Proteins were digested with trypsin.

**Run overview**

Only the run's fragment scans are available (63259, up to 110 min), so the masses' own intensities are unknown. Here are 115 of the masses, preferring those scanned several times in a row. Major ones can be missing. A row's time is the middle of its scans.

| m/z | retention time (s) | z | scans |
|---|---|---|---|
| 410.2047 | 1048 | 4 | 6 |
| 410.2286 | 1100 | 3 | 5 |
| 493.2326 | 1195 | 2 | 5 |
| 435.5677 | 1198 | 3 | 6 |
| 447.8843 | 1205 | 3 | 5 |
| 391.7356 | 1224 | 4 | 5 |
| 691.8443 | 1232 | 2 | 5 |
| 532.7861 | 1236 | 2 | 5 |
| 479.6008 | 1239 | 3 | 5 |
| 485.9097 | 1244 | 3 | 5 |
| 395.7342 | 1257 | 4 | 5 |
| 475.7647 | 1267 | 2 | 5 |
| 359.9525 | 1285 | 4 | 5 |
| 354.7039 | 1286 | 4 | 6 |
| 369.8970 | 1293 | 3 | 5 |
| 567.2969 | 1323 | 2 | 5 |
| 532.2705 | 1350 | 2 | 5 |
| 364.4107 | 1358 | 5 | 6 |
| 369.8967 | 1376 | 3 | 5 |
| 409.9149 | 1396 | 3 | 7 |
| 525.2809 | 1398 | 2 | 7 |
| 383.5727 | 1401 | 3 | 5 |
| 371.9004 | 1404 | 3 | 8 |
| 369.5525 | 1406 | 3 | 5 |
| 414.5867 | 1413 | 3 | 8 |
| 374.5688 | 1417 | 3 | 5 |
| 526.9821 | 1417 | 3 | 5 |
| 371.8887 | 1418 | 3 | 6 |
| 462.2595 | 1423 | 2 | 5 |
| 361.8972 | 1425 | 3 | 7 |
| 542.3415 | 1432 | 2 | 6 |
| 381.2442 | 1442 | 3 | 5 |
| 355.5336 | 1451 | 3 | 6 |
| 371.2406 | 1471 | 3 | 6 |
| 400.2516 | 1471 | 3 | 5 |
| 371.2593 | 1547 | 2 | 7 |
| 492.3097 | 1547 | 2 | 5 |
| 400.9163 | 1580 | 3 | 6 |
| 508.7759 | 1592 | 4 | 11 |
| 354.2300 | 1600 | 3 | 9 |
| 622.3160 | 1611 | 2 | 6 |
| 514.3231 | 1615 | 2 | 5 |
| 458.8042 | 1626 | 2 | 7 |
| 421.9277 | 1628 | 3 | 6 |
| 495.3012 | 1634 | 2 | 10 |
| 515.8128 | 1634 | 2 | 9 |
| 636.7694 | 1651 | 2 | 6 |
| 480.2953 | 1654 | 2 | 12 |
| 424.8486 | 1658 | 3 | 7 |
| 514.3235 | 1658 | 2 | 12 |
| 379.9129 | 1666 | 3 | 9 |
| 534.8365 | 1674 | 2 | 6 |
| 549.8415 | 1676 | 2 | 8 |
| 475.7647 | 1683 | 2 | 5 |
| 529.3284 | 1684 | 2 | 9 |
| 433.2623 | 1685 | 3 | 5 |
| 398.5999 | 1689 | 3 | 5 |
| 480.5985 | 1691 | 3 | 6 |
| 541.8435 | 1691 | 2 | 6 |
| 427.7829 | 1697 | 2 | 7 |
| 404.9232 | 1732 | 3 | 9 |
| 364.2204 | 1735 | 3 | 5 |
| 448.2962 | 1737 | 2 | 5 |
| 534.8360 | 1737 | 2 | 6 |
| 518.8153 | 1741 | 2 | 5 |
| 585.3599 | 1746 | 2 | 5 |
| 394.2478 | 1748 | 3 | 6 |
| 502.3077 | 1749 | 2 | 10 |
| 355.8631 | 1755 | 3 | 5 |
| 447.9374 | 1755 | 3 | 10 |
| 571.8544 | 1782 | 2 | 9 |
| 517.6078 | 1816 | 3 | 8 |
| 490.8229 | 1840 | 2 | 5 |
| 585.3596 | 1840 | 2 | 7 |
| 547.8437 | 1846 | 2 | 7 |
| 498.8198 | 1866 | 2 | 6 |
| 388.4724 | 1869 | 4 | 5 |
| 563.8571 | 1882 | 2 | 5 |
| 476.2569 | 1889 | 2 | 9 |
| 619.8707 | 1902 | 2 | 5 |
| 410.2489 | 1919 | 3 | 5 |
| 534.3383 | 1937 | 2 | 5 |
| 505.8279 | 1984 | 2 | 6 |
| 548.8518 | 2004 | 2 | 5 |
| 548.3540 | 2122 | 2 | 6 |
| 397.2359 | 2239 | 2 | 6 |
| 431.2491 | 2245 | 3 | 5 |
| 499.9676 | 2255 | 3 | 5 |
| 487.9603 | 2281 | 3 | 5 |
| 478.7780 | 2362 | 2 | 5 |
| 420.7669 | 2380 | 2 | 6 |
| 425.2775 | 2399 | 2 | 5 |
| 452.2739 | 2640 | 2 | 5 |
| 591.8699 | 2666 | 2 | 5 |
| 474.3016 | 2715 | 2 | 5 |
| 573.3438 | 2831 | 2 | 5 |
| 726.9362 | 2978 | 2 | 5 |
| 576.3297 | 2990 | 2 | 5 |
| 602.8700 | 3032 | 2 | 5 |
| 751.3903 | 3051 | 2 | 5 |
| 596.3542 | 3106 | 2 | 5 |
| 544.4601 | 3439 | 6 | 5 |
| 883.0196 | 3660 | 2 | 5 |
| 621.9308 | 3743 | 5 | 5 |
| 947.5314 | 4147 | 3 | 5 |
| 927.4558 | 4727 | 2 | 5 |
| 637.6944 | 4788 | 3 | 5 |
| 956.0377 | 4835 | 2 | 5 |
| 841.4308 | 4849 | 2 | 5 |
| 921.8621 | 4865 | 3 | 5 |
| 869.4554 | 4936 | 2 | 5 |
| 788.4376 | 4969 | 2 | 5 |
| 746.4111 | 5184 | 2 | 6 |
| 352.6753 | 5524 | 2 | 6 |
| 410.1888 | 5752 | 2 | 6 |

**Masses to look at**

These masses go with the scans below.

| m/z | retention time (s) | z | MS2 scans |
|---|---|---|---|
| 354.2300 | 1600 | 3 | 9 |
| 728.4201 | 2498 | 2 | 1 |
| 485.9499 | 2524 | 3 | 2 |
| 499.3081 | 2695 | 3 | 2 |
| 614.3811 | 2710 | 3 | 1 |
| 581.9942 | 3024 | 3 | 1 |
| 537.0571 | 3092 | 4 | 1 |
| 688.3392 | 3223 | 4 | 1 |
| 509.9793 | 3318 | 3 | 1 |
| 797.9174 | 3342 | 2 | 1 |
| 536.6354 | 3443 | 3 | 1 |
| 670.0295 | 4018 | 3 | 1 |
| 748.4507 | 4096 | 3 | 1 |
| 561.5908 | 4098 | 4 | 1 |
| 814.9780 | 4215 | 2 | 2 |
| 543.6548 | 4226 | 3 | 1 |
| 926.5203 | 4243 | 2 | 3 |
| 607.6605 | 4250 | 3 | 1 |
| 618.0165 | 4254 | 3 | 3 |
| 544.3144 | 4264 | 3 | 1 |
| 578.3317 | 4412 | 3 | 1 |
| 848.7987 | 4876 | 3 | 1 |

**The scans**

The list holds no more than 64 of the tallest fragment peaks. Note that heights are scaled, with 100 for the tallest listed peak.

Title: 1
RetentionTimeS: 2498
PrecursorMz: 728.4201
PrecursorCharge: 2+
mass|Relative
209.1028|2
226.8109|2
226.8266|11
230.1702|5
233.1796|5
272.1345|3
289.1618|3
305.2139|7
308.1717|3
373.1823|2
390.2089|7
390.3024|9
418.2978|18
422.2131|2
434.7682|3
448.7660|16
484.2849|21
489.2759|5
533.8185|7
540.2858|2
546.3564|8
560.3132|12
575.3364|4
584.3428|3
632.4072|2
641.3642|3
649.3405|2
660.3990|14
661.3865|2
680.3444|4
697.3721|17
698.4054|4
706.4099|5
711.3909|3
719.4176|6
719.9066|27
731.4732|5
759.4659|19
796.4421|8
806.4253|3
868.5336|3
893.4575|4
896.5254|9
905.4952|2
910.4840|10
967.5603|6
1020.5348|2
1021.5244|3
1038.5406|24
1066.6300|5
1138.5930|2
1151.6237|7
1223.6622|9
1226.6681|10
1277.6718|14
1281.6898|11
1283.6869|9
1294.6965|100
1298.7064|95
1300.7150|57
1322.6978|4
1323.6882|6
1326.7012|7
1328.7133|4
Top candidate: (tmtpro)-LQNVHAVTNR
Conf.: 99%
Also possible: nothing close
Fragment annotation: 209.1028 = int. HA | 272.1345 = y2-NH3 | 289.1618 = y2 | 305.2139 = whole tag | 308.1717 = int. VHA | 373.1823 = y3-NH3 | 390.2089 = y3 | 390.3024 = a1 | 418.2978 = b1 | 422.2131 = int. NVHA | 448.7660 = b5^2 | 484.2849 = b6^2 | 489.2759 = y4 | 533.8185 = b7^2 | 546.3564 = b2 | 560.3132 = y5 | 575.3364 = b8-H2O^2 | 584.3428 = b8^2 | 632.4072 = a3 | 641.3642 = b9^2 | 660.3990 = b3 | 680.3444 = y6-NH3 | 697.3721 = y6 | 719.4176 = prec-H2O^2 | 719.9066 = prec-NH3^2 | 731.4732 = a4 | 759.4659 = b4 | 796.4421 = y7 | 868.5336 = a5 | 893.4575 = y8-NH3 | 896.5254 = b5 | 910.4840 = y8 | 967.5603 = b6 | 1020.5348 = y9-H2O | 1021.5244 = y9-NH3 | 1038.5406 = y9 | 1066.6300 = b7

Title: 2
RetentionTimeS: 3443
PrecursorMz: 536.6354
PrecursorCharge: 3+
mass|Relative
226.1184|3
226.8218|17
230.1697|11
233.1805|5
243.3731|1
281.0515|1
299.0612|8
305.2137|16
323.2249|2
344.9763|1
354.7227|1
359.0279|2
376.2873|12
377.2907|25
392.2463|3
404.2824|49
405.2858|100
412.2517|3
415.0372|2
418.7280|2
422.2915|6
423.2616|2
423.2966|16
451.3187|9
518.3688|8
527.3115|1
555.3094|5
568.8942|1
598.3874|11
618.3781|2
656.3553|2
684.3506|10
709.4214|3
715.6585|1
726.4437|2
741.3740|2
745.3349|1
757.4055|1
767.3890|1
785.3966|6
Top candidate: (tmtpro)-SYETPQFK(tmtpro)
Conf.: 99%
Also possible: nothing close
Fragment annotation: 305.2137 = whole tag | 392.2463 = b1 | 412.2517 = y4^2 | 451.3187 = y1 | 527.3115 = a2 | 555.3094 = b2 | 598.3874 = y2 | 656.3553 = a3 | 684.3506 = b3 | 709.4214 = y3-NH3 | 726.4437 = y3 | 757.4055 = a4 | 767.3890 = b4-H2O | 785.3966 = b4

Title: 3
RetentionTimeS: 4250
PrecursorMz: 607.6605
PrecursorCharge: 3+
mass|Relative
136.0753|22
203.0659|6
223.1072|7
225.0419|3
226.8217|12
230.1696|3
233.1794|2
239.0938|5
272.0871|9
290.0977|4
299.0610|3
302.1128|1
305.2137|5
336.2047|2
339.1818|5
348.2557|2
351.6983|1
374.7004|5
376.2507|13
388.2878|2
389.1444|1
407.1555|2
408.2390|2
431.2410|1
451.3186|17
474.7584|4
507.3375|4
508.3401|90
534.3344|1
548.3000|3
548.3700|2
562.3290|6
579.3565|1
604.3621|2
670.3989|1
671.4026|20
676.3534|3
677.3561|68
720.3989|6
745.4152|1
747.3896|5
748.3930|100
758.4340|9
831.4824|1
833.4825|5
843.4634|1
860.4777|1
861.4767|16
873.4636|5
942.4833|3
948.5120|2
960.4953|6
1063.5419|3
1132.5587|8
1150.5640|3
Top candidate: (tmtpro)-AWDAISDSYGK(tmtpro)
Conf.: 99%
Also possible: nothing close
Fragment annotation: 136.0753 = imm. Y | 203.0659 = int. SD | 272.0871 = int. SDS-H2O | 290.0977 = int. SDS | 302.1128 = int. WD | 305.2137 = whole tag | 336.2047 = y3^2 | 348.2557 = a1 | 376.2507 = b1 | 451.3186 = y1 | 508.3401 = y2 | 534.3344 = a2 | 562.3290 = b2 | 671.4026 = y3 | 677.3561 = b3 | 720.3989 = a4 | 748.3930 = b4 | 758.4340 = y4 | 833.4825 = a5 | 843.4634 = b5-H2O | 861.4767 = b5 | 873.4636 = y5 | 942.4833 = y6-H2O | 948.5120 = b6 | 960.4953 = y6 | 1063.5419 = b7 | 1132.5587 = b8-H2O | 1150.5640 = b8

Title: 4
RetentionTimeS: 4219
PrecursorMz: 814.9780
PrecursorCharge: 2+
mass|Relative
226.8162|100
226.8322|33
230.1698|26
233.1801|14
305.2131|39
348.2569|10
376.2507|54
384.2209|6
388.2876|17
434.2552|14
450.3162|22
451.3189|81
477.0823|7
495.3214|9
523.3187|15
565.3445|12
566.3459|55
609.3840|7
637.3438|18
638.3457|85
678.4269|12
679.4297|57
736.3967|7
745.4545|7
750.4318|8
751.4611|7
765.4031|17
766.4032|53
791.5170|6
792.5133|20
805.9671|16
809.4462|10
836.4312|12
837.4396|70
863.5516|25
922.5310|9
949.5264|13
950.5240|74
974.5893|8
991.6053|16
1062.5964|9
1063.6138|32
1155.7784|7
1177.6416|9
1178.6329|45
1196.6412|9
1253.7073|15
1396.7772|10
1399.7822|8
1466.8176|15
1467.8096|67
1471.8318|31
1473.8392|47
Top candidate: (tmtpro)-AFDQAIIDK(tmtpro)
Conf.: 99%
Also possible: nothing close
Fragment annotation: 305.2131 = whole tag | 348.2569 = a1 | 376.2507 = b1 | 451.3189 = y1 | 495.3214 = a2 | 523.3187 = b2 | 566.3459 = y2 | 638.3457 = b3 | 679.4297 = y3 | 766.4032 = b4 | 792.5133 = y4 | 805.9671 = prec-H2O^2 | 809.4462 = a5 | 837.4396 = b5 | 863.5516 = y5 | 922.5310 = a6 | 950.5240 = b6 | 974.5893 = y6-NH3 | 991.6053 = y6 | 1063.6138 = b7 | 1178.6329 = b8 | 1253.7073 = y8

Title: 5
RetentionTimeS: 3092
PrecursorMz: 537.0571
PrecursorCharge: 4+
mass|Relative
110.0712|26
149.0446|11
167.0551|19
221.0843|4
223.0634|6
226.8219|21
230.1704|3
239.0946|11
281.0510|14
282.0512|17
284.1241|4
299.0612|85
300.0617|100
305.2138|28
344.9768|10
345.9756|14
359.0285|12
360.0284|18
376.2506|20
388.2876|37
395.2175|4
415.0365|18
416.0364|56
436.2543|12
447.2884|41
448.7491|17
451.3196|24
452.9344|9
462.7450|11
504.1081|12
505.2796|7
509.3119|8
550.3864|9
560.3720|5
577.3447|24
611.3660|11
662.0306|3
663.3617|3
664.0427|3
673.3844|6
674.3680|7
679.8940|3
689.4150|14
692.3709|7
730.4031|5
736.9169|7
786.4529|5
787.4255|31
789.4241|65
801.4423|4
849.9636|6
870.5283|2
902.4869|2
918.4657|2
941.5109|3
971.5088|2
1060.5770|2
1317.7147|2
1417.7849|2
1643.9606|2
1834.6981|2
Top candidate: (tmtpro)-AAPEGGHK(tmtpro)PN(deam)ALFAR
Conf.: 99%
Also possible: nothing close
Fragment annotation: 110.0712 = imm. H | 284.1241 = int. PEG | 305.2138 = whole tag | 376.2506 = b1 | 395.2175 = y7^2 | 447.2884 = b2 | 452.9344 = b8^3 | 462.7450 = b7^2 | 577.3447 = y5 | 611.3660 = y8^2 | 673.3844 = b4 | 679.8940 = y9^2 | 692.3709 = y6 | 730.4031 = b5 | 736.9169 = y11^2 | 787.4255 = b6 | 789.4241 = y7 | 801.4423 = y12^2 | 849.9636 = y13^2

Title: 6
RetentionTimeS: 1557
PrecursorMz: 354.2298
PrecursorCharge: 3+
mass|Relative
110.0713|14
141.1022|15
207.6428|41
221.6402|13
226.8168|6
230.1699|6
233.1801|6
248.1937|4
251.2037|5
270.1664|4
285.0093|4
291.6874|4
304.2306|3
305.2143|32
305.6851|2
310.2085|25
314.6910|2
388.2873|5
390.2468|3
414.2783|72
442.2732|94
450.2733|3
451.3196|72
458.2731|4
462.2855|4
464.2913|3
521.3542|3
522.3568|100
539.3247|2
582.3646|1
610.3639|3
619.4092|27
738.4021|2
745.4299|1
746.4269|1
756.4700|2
Top candidate: LNITPAK(tmtpro)
Conf.: 65%
Also possible: nothing close
Fragment annotation: 305.2143 = whole tag | 310.2085 = y3^2 | 451.3196 = y1 | 522.3568 = y2 | 619.4092 = y3

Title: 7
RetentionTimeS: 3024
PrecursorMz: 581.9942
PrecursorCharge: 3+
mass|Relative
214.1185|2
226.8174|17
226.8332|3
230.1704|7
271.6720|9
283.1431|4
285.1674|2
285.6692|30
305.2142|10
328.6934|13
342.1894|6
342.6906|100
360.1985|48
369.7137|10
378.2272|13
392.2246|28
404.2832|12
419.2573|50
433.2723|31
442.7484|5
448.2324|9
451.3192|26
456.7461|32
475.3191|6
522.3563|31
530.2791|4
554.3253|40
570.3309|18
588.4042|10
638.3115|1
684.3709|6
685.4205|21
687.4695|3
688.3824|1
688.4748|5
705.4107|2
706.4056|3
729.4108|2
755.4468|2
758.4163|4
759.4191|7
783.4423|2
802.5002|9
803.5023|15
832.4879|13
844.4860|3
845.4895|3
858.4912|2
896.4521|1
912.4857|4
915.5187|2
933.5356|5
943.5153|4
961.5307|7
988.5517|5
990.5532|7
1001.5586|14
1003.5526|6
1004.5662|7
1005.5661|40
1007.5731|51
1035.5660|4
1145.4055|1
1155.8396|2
Top candidate: (tmtpro)-QHNVEFYAK(tmtpro)
Conf.: 99%
Also possible: nothing close
Fragment annotation: 214.1185 = int. NV | 285.6692 = b2^2 | 305.2142 = whole tag | 342.6906 = b3^2 | 392.2246 = b4^2 | 433.2723 = b1 | 448.2324 = b5-NH3^2 | 451.3192 = y1 | 456.7461 = b5^2 | 522.3563 = y2 | 530.2791 = b6^2 | 570.3309 = b2 | 684.3709 = b3 | 685.4205 = y3 | 755.4468 = a4 | 783.4423 = b4 | 832.4879 = y4 | 912.4857 = b5 | 943.5153 = y5-H2O | 961.5307 = y5
Probable second peptide in the scan: (tmtpro)-VALVDGQR, 2+, precursor 581.35. Ions: 360.1985 = y3 | 475.3191 = b2 | 588.4042 = b3 | 687.4695 = b4 | 758.4163 = y7 | 802.5002 = b5

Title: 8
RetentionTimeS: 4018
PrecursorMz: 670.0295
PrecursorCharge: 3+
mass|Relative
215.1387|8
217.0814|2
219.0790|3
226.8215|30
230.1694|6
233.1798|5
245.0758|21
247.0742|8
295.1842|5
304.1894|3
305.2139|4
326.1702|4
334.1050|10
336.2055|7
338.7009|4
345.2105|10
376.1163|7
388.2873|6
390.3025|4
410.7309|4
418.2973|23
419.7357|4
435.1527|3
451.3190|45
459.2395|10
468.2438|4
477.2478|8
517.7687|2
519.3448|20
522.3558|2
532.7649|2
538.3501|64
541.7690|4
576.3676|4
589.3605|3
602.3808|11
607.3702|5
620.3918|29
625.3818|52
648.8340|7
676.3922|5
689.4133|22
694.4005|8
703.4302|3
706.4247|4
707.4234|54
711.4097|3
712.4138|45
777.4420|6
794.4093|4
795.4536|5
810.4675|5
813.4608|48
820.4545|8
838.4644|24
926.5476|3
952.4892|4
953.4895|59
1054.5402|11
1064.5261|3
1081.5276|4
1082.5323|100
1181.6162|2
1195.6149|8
Top candidate: (tmtpro)-LTTSMDEITSSSK(tmtpro)
Conf.: 99%
Also possible: nothing close
Fragment annotation: 215.1387 = int. IT | 217.0814 = int. DE-CO | 219.0790 = int. SM | 245.0758 = int. DE | 247.0742 = int. MD | 304.1894 = y3-H2O^2 | 305.2139 = whole tag | 334.1050 = int. SMD | 376.1163 = int. MDE | 390.3025 = a1 | 418.2973 = b1 | 435.1527 = int. TSMD | 451.3190 = y1 | 519.3448 = b2 | 538.3501 = y2 | 602.3808 = b3-H2O | 607.3702 = y3-H2O | 620.3918 = b3 | 625.3818 = y3 | 689.4133 = b4-H2O | 694.4005 = y4-H2O | 707.4234 = b4 | 712.4138 = y4 | 795.4536 = y5-H2O | 810.4675 = a5 | 813.4608 = y5 | 820.4545 = b5-H2O | 838.4644 = b5 | 926.5476 = y6 | 953.4895 = b6 | 1054.5402 = a7 | 1064.5261 = b7-H2O | 1082.5323 = b7 | 1195.6149 = b8

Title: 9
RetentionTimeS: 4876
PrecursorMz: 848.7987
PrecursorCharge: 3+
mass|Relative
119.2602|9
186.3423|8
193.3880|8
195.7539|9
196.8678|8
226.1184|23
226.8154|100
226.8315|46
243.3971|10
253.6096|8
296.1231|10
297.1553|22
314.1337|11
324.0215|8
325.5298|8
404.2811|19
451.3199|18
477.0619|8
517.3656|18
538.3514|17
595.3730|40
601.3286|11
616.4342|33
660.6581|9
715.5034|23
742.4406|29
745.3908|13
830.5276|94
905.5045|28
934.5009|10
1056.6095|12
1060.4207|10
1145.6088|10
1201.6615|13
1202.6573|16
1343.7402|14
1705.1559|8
Top candidate: (tmtpro)-VIVVDPESEAPQAYFGSK(tmtpro)
Conf.: 99%
Also possible: nothing close
Fragment annotation: 226.1184 = int. PQ | 296.1231 = int. PES-H2O | 297.1553 = int. APQ | 314.1337 = int. PES | 404.2811 = b1 | 451.3199 = y1 | 517.3656 = b2 | 538.3514 = y2 | 595.3730 = y3 | 601.3286 = y8^2 | 616.4342 = b3 | 715.5034 = b4 | 742.4406 = y4 | 830.5276 = b5 | 905.5045 = y5 | 1201.6615 = y8 | 1202.6573 = y8 M+1 | 1343.7402 = b10

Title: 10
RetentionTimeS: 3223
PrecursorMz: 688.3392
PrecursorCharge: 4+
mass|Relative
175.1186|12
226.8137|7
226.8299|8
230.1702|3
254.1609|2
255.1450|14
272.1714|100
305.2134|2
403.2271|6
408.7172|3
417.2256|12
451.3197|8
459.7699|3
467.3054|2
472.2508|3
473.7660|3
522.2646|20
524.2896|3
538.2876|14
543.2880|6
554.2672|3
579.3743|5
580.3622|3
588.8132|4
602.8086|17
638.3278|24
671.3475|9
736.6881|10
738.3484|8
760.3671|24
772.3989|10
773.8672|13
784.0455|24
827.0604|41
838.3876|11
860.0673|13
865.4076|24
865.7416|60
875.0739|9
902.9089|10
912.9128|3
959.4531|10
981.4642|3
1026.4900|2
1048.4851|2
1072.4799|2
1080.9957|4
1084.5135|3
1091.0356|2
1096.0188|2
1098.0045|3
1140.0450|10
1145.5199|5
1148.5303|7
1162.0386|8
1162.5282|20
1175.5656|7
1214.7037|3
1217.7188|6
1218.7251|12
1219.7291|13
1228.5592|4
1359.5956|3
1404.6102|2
Top candidate: (tmtpro)-RENELEEAVMSDRDTGAAAEPR
Conf.: 99%
Also possible: nothing close
Fragment annotation: 175.1186 = y1 | 254.1609 = y2-H2O | 255.1450 = y2-NH3 | 272.1714 = y2 | 305.2134 = whole tag | 417.2256 = b4^2 | 472.2508 = y4 | 473.7660 = b5^2 | 522.2646 = y10^2 | 538.2876 = b6^2 | 543.2880 = y5 | 602.8086 = b7^2 | 638.3278 = b8^2 | 671.3475 = y7 | 736.6881 = b17^3 | 738.3484 = y14^2 | 760.3671 = b18^3 | 772.3989 = y8 | 773.8672 = y15^2 | 784.0455 = b19^3 | 827.0604 = b20^3 | 838.3876 = y16^2 | 902.9089 = y17^2 | 959.4531 = y18^2 | 981.4642 = b14-NH3^2 | 1026.4900 = y10-NH3 | 1072.4799 = y20-NH3^2 | 1080.9957 = y20^2 | 1096.0188 = b17-NH3^2 | 1140.0450 = b18^2 | 1145.5199 = y21^2 | 1175.5656 = b19^2 | 1228.5592 = y12-NH3 | 1359.5956 = y13-NH3

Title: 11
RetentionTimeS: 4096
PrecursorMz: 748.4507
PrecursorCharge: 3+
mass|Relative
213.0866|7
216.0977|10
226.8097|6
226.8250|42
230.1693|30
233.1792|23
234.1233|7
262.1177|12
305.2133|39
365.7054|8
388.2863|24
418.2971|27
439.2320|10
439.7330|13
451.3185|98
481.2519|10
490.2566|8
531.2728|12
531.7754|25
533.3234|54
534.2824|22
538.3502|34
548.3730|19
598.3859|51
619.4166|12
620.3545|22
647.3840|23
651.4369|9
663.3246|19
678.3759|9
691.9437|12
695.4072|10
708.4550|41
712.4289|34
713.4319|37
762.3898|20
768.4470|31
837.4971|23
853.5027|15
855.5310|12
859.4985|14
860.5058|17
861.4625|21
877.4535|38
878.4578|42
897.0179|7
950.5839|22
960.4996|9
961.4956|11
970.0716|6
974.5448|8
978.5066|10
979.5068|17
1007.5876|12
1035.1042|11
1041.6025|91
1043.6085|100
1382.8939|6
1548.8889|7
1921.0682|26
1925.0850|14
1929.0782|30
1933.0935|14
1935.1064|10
Top candidate: (tmtpro)-GGDEVVK(tmtpro)LEGLSK(tmtpro)
Conf.: 99%
Also possible: nothing close
Fragment annotation: 305.2133 = whole tag | 451.3185 = y1 | 534.2824 = b3 | 538.3502 = y2 | 647.3840 = b7^2 | 651.4369 = y3 | 663.3246 = b4 | 691.9437 = y7^2 | 695.4072 = b8-NH3^2 | 708.4550 = y4 | 762.3898 = b5 | 768.4470 = b9^2 | 837.4971 = y5 | 853.5027 = b11^2 | 855.5310 = y10^2 | 861.4625 = b6 | 897.0179 = b12^2 | 950.5839 = y6 | 1382.8939 = y7
Probable second peptide in the scan: (tmtpro)-LDSQETTSTNFNFK(tmtpro), 3+, precursor 747.39. Ions: 533.3234 = b2 | 598.3859 = y2 | 620.3545 = b3 | 712.4289 = y3 | 859.4985 = y4 | 877.4535 = b5 | 978.5066 = b6

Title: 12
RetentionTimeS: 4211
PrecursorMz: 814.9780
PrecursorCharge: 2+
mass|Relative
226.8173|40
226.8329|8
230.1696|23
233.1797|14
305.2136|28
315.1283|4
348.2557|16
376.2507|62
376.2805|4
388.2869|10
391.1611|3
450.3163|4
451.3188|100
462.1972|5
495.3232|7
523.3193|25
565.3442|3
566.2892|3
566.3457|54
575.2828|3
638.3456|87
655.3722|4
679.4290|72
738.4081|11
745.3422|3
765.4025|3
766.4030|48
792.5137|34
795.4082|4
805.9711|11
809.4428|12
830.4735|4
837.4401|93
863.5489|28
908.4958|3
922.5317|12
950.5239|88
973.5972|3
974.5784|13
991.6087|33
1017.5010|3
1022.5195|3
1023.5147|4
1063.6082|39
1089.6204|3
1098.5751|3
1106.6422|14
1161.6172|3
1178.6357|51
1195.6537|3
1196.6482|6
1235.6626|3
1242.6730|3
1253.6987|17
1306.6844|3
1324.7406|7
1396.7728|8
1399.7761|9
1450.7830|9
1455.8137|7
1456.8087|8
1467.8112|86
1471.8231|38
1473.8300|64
Same precursor as scan 4 and at about the same time. Shared peaks include scan 4's b8, y1, y2, y3, y4, y5, y6 and y8.
Top candidate: (tmtpro)-AFDQAIIDK(tmtpro)
Conf.: 99%
Also possible: nothing close
Fragment annotation: 305.2136 = whole tag | 315.1283 = int. DQA | 348.2557 = a1 | 376.2507 = b1 | 391.1611 = int. FDQ | 451.3188 = y1 | 462.1972 = int. FDQA | 495.3232 = a2 | 523.3193 = b2 | 566.3457 = y2 | 638.3456 = b3 | 679.4290 = y3 | 738.4081 = a4 | 766.4030 = b4 | 792.5137 = y4 | 805.9711 = prec-H2O^2 | 809.4428 = a5 | 837.4401 = b5 | 863.5489 = y5 | 922.5317 = a6 | 950.5239 = b6 | 973.5972 = y6-H2O | 974.5784 = y6-NH3 | 991.6087 = y6 | 1063.6082 = b7 | 1106.6422 = y7 | 1161.6172 = b8-NH3 | 1178.6357 = b8 | 1253.6987 = y8

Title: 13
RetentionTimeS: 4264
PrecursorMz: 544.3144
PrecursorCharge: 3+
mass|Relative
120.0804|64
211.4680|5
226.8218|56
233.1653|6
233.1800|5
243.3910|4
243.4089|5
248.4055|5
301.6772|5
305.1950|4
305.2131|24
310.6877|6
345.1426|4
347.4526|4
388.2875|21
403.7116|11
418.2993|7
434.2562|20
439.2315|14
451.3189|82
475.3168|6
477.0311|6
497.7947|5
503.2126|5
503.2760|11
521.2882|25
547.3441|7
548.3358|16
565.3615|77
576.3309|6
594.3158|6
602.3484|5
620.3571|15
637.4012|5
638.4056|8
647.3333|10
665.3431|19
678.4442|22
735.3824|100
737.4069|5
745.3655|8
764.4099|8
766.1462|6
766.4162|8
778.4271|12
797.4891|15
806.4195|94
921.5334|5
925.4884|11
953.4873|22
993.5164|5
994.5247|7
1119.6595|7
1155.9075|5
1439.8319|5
Top candidate: (tmtpro)-ESVN(deam)AFLNK(tmtpro)
Conf.: 99%
Also possible: nothing close
Fragment annotation: 120.0804 = imm. F | 305.2131 = whole tag | 434.2562 = b1 | 451.3189 = y1 | 503.2760 = b2-H2O | 521.2882 = b2 | 548.3358 = y2-NH3 | 565.3615 = y2 | 602.3484 = b3-H2O | 620.3571 = b3 | 678.4442 = y3 | 735.3824 = b4 | 778.4271 = a5 | 806.4195 = b5 | 925.4884 = a6 | 953.4873 = b6

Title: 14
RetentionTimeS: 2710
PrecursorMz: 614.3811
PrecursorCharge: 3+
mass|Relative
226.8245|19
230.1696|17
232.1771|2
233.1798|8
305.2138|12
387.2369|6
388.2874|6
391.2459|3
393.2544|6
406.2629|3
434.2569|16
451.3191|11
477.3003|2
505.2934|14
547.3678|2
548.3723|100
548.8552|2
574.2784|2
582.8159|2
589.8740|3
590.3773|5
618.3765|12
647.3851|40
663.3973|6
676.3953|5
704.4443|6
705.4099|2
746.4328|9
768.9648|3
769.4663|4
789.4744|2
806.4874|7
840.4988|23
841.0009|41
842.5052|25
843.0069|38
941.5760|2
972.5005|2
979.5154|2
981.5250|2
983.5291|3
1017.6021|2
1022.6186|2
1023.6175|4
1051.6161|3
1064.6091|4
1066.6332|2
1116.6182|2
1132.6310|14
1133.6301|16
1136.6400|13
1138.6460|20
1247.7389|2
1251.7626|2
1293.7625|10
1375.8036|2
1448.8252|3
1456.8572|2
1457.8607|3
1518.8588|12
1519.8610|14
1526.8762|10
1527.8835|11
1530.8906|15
Top candidate: (tmtpro)-EAIQK(tmtpro)DPK(tmtpro)
Conf.: 99%
Also possible: nothing close
Fragment annotation: 305.2138 = whole tag | 406.2629 = a1 | 434.2569 = b1 | 451.3191 = y1 | 477.3003 = a2 | 505.2934 = b2 | 548.3723 = y2 | 589.8740 = b5^2 | 590.3773 = a3 | 618.3765 = b3 | 647.3851 = b6^2 | 663.3973 = y3 | 676.3953 = int. QK(tmtpro)D | 704.4443 = y7^2 | 746.4328 = b4 | 789.4744 = int. IQK(tmtpro)D | 1293.7625 = b6

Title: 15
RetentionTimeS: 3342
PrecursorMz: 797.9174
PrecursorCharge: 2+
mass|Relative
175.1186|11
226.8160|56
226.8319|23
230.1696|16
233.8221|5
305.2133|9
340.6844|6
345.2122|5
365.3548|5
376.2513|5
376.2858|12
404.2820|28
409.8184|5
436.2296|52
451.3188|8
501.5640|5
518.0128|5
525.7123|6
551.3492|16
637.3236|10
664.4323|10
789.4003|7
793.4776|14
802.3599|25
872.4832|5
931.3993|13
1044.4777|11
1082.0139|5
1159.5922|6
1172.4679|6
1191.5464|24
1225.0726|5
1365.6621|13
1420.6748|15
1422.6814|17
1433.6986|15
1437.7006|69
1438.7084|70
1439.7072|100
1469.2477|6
Top candidate: (tmtpro)-VFIEHNDNFR
Conf.: 99%
Also possible: nothing close
Fragment annotation: 175.1186 = y1 | 305.2133 = whole tag | 376.2858 = a1 | 404.2820 = b1 | 436.2296 = y3 | 551.3492 = b2 | 637.3236 = b8^2 | 664.4323 = b3 | 789.4003 = prec-NH3^2 | 793.4776 = b4 | 802.3599 = y6 | 931.3993 = y7 | 1044.4777 = y8 | 1159.5922 = b7 | 1191.5464 = y9

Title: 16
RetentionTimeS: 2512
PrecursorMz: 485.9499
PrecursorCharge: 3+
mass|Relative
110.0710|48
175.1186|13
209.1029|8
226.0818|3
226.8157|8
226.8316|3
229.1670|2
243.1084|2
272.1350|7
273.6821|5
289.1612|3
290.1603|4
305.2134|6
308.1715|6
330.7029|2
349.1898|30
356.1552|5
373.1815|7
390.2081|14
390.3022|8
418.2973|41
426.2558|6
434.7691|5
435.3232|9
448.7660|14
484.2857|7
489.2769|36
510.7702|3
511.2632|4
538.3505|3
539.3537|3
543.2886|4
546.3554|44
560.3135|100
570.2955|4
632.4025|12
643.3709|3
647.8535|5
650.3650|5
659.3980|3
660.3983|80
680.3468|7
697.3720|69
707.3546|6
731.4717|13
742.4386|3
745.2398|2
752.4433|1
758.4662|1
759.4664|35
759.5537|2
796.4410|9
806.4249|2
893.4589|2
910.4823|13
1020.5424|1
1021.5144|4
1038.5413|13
The same neutral mass as scan 1, in a different charge state and at about the same time. Recurring here: that scan's y2, y3, y4, y5, y6, y7, y8 and y9.
Top candidate: (tmtpro)-LQNVHAVTNR
Conf.: 99%
Also possible: nothing close
Fragment annotation: 110.0710 = imm. H | 175.1186 = y1 | 209.1029 = int. HA | 243.1084 = int. QN | 272.1350 = y2-NH3 | 289.1612 = y2 | 305.2134 = whole tag | 308.1715 = int. VHA | 349.1898 = y6^2 | 373.1815 = y3-NH3 | 390.2081 = y3 | 390.3022 = a1 | 418.2973 = b1 | 448.7660 = b5^2 | 484.2857 = b6^2 | 489.2769 = y4 | 510.7702 = y9-H2O^2 | 511.2632 = y9-NH3^2 | 543.2886 = y5-NH3 | 546.3554 = b2 | 560.3135 = y5 | 632.4025 = a3 | 643.3709 = b3-NH3 | 660.3983 = b3 | 680.3468 = y6-NH3 | 697.3720 = y6 | 731.4717 = a4 | 742.4386 = b4-NH3 | 759.4664 = b4 | 796.4410 = y7 | 893.4589 = y8-NH3 | 910.4823 = y8 | 1021.5144 = y9-NH3 | 1038.5413 = y9

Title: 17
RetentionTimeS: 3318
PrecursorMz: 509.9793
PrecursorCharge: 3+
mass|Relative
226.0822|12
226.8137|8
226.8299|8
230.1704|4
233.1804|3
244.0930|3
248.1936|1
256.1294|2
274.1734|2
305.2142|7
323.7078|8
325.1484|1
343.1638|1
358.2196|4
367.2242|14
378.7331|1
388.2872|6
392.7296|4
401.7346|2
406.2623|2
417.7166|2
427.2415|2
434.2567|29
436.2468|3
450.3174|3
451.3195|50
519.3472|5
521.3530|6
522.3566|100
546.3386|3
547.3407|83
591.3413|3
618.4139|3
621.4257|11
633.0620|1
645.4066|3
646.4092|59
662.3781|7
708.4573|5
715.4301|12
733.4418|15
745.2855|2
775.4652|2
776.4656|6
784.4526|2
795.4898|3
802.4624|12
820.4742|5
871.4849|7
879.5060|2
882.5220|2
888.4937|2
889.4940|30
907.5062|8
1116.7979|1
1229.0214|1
Top candidate: (tmtpro)-ELVSSSVAK(tmtpro)
Conf.: 99%
Also possible: nothing close
Fragment annotation: 305.2142 = whole tag | 406.2623 = a1 | 434.2567 = b1 | 451.3195 = y1 | 519.3472 = a2 | 522.3566 = y2 | 547.3407 = b2 | 618.4139 = a3 | 621.4257 = y3 | 646.4092 = b3 | 708.4573 = y4 | 715.4301 = b4-H2O | 733.4418 = b4 | 795.4898 = y5 | 802.4624 = b5-H2O | 820.4742 = b5 | 879.5060 = a6 | 882.5220 = y6 | 889.4940 = b6-H2O | 907.5062 = b6

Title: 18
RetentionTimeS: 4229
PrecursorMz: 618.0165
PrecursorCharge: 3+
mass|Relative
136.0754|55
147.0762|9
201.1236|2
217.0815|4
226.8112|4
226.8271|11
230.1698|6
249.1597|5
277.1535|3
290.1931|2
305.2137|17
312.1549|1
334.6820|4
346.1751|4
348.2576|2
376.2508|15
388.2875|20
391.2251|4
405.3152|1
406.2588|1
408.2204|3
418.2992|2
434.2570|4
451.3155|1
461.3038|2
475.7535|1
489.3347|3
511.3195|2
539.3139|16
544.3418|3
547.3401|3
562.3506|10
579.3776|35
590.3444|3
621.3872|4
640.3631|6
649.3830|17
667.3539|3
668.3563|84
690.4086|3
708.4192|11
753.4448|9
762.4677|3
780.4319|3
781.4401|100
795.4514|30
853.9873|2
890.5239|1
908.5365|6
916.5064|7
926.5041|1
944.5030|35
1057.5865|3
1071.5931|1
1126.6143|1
Top candidate: (tmtpro)-AYELYLSEK(tmtpro)Q
Conf.: 99%
Also possible: nothing close
Fragment annotation: 136.0754 = imm. Y | 147.0762 = y1 | 201.1236 = int. LS | 217.0815 = int. SE | 249.1597 = int. LY-CO | 277.1535 = int. LY | 290.1931 = y2^2 | 305.2137 = whole tag | 348.2576 = a1 | 376.2508 = b1 | 511.3195 = a2 | 539.3139 = b2 | 562.3506 = y2-NH3 | 579.3776 = y2 | 640.3631 = a3 | 649.3830 = int. SEK(tmtpro) | 668.3563 = b3 | 690.4086 = y3-H2O | 708.4192 = y3 | 753.4448 = a4 | 762.4677 = int. LSEK(tmtpro) | 781.4401 = b4 | 795.4514 = y4 | 890.5239 = y5-H2O | 908.5365 = y5 | 916.5064 = a5 | 944.5030 = b5 | 1057.5865 = b6 | 1071.5931 = y6 | 1126.6143 = b7-H2O

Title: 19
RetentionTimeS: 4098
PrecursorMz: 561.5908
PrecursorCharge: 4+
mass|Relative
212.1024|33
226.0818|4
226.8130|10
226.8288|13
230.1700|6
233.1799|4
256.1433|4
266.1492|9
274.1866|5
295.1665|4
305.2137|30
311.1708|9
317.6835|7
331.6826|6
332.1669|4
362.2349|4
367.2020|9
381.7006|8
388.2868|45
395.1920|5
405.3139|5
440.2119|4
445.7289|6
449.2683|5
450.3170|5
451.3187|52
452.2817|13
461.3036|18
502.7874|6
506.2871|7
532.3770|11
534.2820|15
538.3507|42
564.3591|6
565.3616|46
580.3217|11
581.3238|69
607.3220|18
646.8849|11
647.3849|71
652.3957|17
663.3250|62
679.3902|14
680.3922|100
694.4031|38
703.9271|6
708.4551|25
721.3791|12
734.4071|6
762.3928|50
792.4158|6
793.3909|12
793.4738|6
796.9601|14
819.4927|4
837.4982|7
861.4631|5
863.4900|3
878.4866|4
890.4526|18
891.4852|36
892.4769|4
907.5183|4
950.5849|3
The same neutral mass as scan 11, in a different charge state and at about the same time. Shared peaks include that scan's b5, b6, b7^2, y1, y2, y4, y5 and y6.
Top candidate: (tmtpro)-GGDEVVK(tmtpro)LEGLSK(tmtpro)
Conf.: 99%
Also possible: nothing close
Fragment annotation: 305.2137 = whole tag | 362.2349 = b1 | 451.3187 = y1 | 506.2871 = a3 | 534.2820 = b3 | 538.3507 = y2 | 647.3849 = b7^2 | 663.3250 = b4 | 703.9271 = b8^2 | 708.4551 = y4 | 762.3928 = b5 | 796.9601 = b10^2 | 819.4927 = y5-H2O | 837.4982 = y5 | 861.4631 = b6 | 950.5849 = y6
Probable second peptide in the scan: (tmtpro)-FEVPNVENK(tmtpro), 3+, precursor 561.99. Ions: 565.3616 = y2 | 581.3238 = b2 | 680.3922 = b3 | 694.4031 = y3 | 793.4738 = y4 | 891.4852 = b5 | 907.5183 = y5

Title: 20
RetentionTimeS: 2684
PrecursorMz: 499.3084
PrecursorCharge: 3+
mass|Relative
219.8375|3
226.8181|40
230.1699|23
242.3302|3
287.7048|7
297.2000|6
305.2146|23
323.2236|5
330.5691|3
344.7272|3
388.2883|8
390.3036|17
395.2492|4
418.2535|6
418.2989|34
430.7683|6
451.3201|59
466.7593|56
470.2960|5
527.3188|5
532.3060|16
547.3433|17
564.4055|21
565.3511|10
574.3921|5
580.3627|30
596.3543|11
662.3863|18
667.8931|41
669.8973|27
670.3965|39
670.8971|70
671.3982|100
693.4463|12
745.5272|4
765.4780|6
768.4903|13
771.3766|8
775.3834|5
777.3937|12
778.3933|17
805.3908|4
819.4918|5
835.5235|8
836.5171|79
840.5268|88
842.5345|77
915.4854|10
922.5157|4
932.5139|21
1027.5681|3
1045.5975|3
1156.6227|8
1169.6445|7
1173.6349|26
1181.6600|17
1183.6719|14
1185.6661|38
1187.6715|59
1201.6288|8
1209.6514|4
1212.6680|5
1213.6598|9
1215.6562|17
Top candidate: (tmtpro)-LRNEDIK(tmtpro)
Conf.: 95%
Also possible: nothing close
Fragment annotation: 287.7048 = b2^2 | 305.2146 = whole tag | 344.7272 = b3^2 | 390.3036 = a1 | 418.2989 = b1 | 451.3201 = y1 | 466.7593 = b5^2 | 564.4055 = y2 | 915.4854 = b5-NH3 | 922.5157 = y5 | 932.5139 = b5 | 1045.5975 = b6

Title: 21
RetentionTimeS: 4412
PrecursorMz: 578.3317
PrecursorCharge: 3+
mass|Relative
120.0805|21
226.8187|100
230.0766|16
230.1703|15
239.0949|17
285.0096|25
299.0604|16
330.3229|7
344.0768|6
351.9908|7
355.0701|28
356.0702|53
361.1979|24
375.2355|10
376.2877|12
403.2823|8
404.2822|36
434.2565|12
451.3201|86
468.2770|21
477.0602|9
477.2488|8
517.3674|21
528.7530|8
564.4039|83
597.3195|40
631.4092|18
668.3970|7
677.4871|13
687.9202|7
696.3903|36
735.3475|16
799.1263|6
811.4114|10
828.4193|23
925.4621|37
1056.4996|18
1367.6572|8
Top candidate: (tmtpro)-YEVN(deam)NMLLK(tmtpro)
Conf.: 85%
Also possible: (tmtpro)-YEVNN(deam)MLLK(tmtpro) (prob. 15%)
These differ only in where the modification sits.
Fragment annotation (first sequence): 451.3201 = y1 | 468.2770 = b1 | 564.4039 = y2 | 597.3195 = b2 | 668.3970 = a3 | 677.4871 = y3 | 696.3903 = b3 | 811.4114 = b4 | 925.4621 = b5 | 1056.4996 = b6

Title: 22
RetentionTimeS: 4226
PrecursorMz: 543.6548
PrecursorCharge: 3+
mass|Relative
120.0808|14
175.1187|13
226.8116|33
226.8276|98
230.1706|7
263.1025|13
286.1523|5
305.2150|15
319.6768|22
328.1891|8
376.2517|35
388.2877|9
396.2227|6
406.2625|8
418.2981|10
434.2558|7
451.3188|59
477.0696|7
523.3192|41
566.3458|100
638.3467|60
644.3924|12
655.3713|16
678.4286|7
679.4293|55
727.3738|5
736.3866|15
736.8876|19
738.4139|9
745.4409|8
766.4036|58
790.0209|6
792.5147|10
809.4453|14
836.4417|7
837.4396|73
Same neutral mass as scan 4, in a different charge state and at about the same time. Recurring here: scan 4's b2, b3, b4, b5, y1, y2, y3 and y4.
Top candidate: (tmtpro)-AFDQAIIDK(tmtpro)
Conf.: 99%
Also possible: nothing close
Fragment annotation: 120.0808 = imm. F | 263.1025 = int. FD | 305.2150 = whole tag | 376.2517 = b1 | 451.3188 = y1 | 523.3192 = b2 | 566.3458 = y2 | 638.3467 = b3 | 679.4293 = y3 | 738.4139 = a4 | 766.4036 = b4 | 792.5147 = y4 | 809.4453 = a5 | 837.4396 = b5

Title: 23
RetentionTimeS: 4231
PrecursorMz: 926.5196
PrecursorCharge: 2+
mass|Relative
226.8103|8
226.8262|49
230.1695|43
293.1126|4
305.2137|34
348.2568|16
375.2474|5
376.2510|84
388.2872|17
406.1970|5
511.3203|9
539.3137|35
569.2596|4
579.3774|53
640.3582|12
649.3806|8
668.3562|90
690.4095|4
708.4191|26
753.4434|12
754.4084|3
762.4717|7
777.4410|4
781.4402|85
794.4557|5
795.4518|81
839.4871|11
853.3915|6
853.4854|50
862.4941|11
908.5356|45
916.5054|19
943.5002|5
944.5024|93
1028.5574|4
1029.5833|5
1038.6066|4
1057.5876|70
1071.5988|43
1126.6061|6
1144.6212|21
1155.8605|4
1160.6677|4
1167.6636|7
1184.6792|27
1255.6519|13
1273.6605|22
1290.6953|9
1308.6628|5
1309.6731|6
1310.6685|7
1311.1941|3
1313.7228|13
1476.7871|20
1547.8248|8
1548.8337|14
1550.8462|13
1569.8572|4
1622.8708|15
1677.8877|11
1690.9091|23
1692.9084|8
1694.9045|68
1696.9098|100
The same neutral mass as scan 18, in a different charge state and at about the same time. The peaks in common include scan 18's b4, b5, b6, y2, y3, y4, y5 and y6.
Top candidate: (tmtpro)-AYELYLSEK(tmtpro)Q
Conf.: 99%
Also possible: nothing close
Fragment annotation: 293.1126 = int. YE | 305.2137 = whole tag | 348.2568 = a1 | 376.2510 = b1 | 406.1970 = int. YEL | 511.3203 = a2 | 539.3137 = b2 | 569.2596 = int. YELY | 579.3774 = y2 | 640.3582 = a3 | 649.3806 = int. SEK(tmtpro) | 668.3562 = b3 | 690.4095 = y3-H2O | 708.4191 = y3 | 753.4434 = a4 | 762.4717 = int. LSEK(tmtpro) | 777.4410 = y4-H2O | 781.4402 = b4 | 795.4518 = y4 | 853.4854 = b9^2 | 908.5356 = y5 | 916.5054 = a5 | 944.5024 = b5 | 1057.5876 = b6 | 1071.5988 = y6 | 1126.6061 = b7-H2O | 1144.6212 = b7 | 1167.6636 = y7-NH3 | 1184.6792 = y7 | 1255.6519 = b8-H2O | 1273.6605 = b8 | 1313.7228 = y8 | 1476.7871 = y9

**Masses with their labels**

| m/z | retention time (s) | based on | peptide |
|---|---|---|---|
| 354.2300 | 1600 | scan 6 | LNITPAK(tmtpro) (uncertain) |
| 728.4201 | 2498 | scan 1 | (tmtpro)-LQNVHAVTNR |
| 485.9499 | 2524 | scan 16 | (tmtpro)-LQNVHAVTNR |
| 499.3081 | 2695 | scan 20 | (tmtpro)-LRNEDIK(tmtpro) |
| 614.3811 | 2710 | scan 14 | (tmtpro)-EAIQK(tmtpro)DPK(tmtpro) |
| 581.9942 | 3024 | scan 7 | (tmtpro)-QHNVEFYAK(tmtpro) |
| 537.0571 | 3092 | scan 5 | (tmtpro)-AAPEGGHK(tmtpro)PN(deam)ALFAR |
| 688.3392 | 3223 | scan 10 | (tmtpro)-RENELEEAVMSDRDTGAAAEPR |
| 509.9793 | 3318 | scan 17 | (tmtpro)-ELVSSSVAK(tmtpro) |
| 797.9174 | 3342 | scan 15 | (tmtpro)-VFIEHNDNFR |
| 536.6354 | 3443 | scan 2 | (tmtpro)-SYETPQFK(tmtpro) |
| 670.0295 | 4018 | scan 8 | (tmtpro)-LTTSMDEITSSSK(tmtpro) |
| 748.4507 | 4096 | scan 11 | (tmtpro)-GGDEVVK(tmtpro)LEGLSK(tmtpro) |
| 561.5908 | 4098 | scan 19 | (tmtpro)-GGDEVVK(tmtpro)LEGLSK(tmtpro) |
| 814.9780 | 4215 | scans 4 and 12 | (tmtpro)-AFDQAIIDK(tmtpro) |
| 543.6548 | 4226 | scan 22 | (tmtpro)-AFDQAIIDK(tmtpro) |
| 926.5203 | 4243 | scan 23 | (tmtpro)-AYELYLSEK(tmtpro)Q |
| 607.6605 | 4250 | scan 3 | (tmtpro)-AWDAISDSYGK(tmtpro) |
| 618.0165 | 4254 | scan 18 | (tmtpro)-AYELYLSEK(tmtpro)Q |
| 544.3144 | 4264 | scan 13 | (tmtpro)-ESVN(deam)AFLNK(tmtpro) |
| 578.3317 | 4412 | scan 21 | (tmtpro)-YEVN(deam)NMLLK(tmtpro) (site uncertain) |
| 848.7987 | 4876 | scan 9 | (tmtpro)-VIVVDPESEAPQAYFGSK(tmtpro) |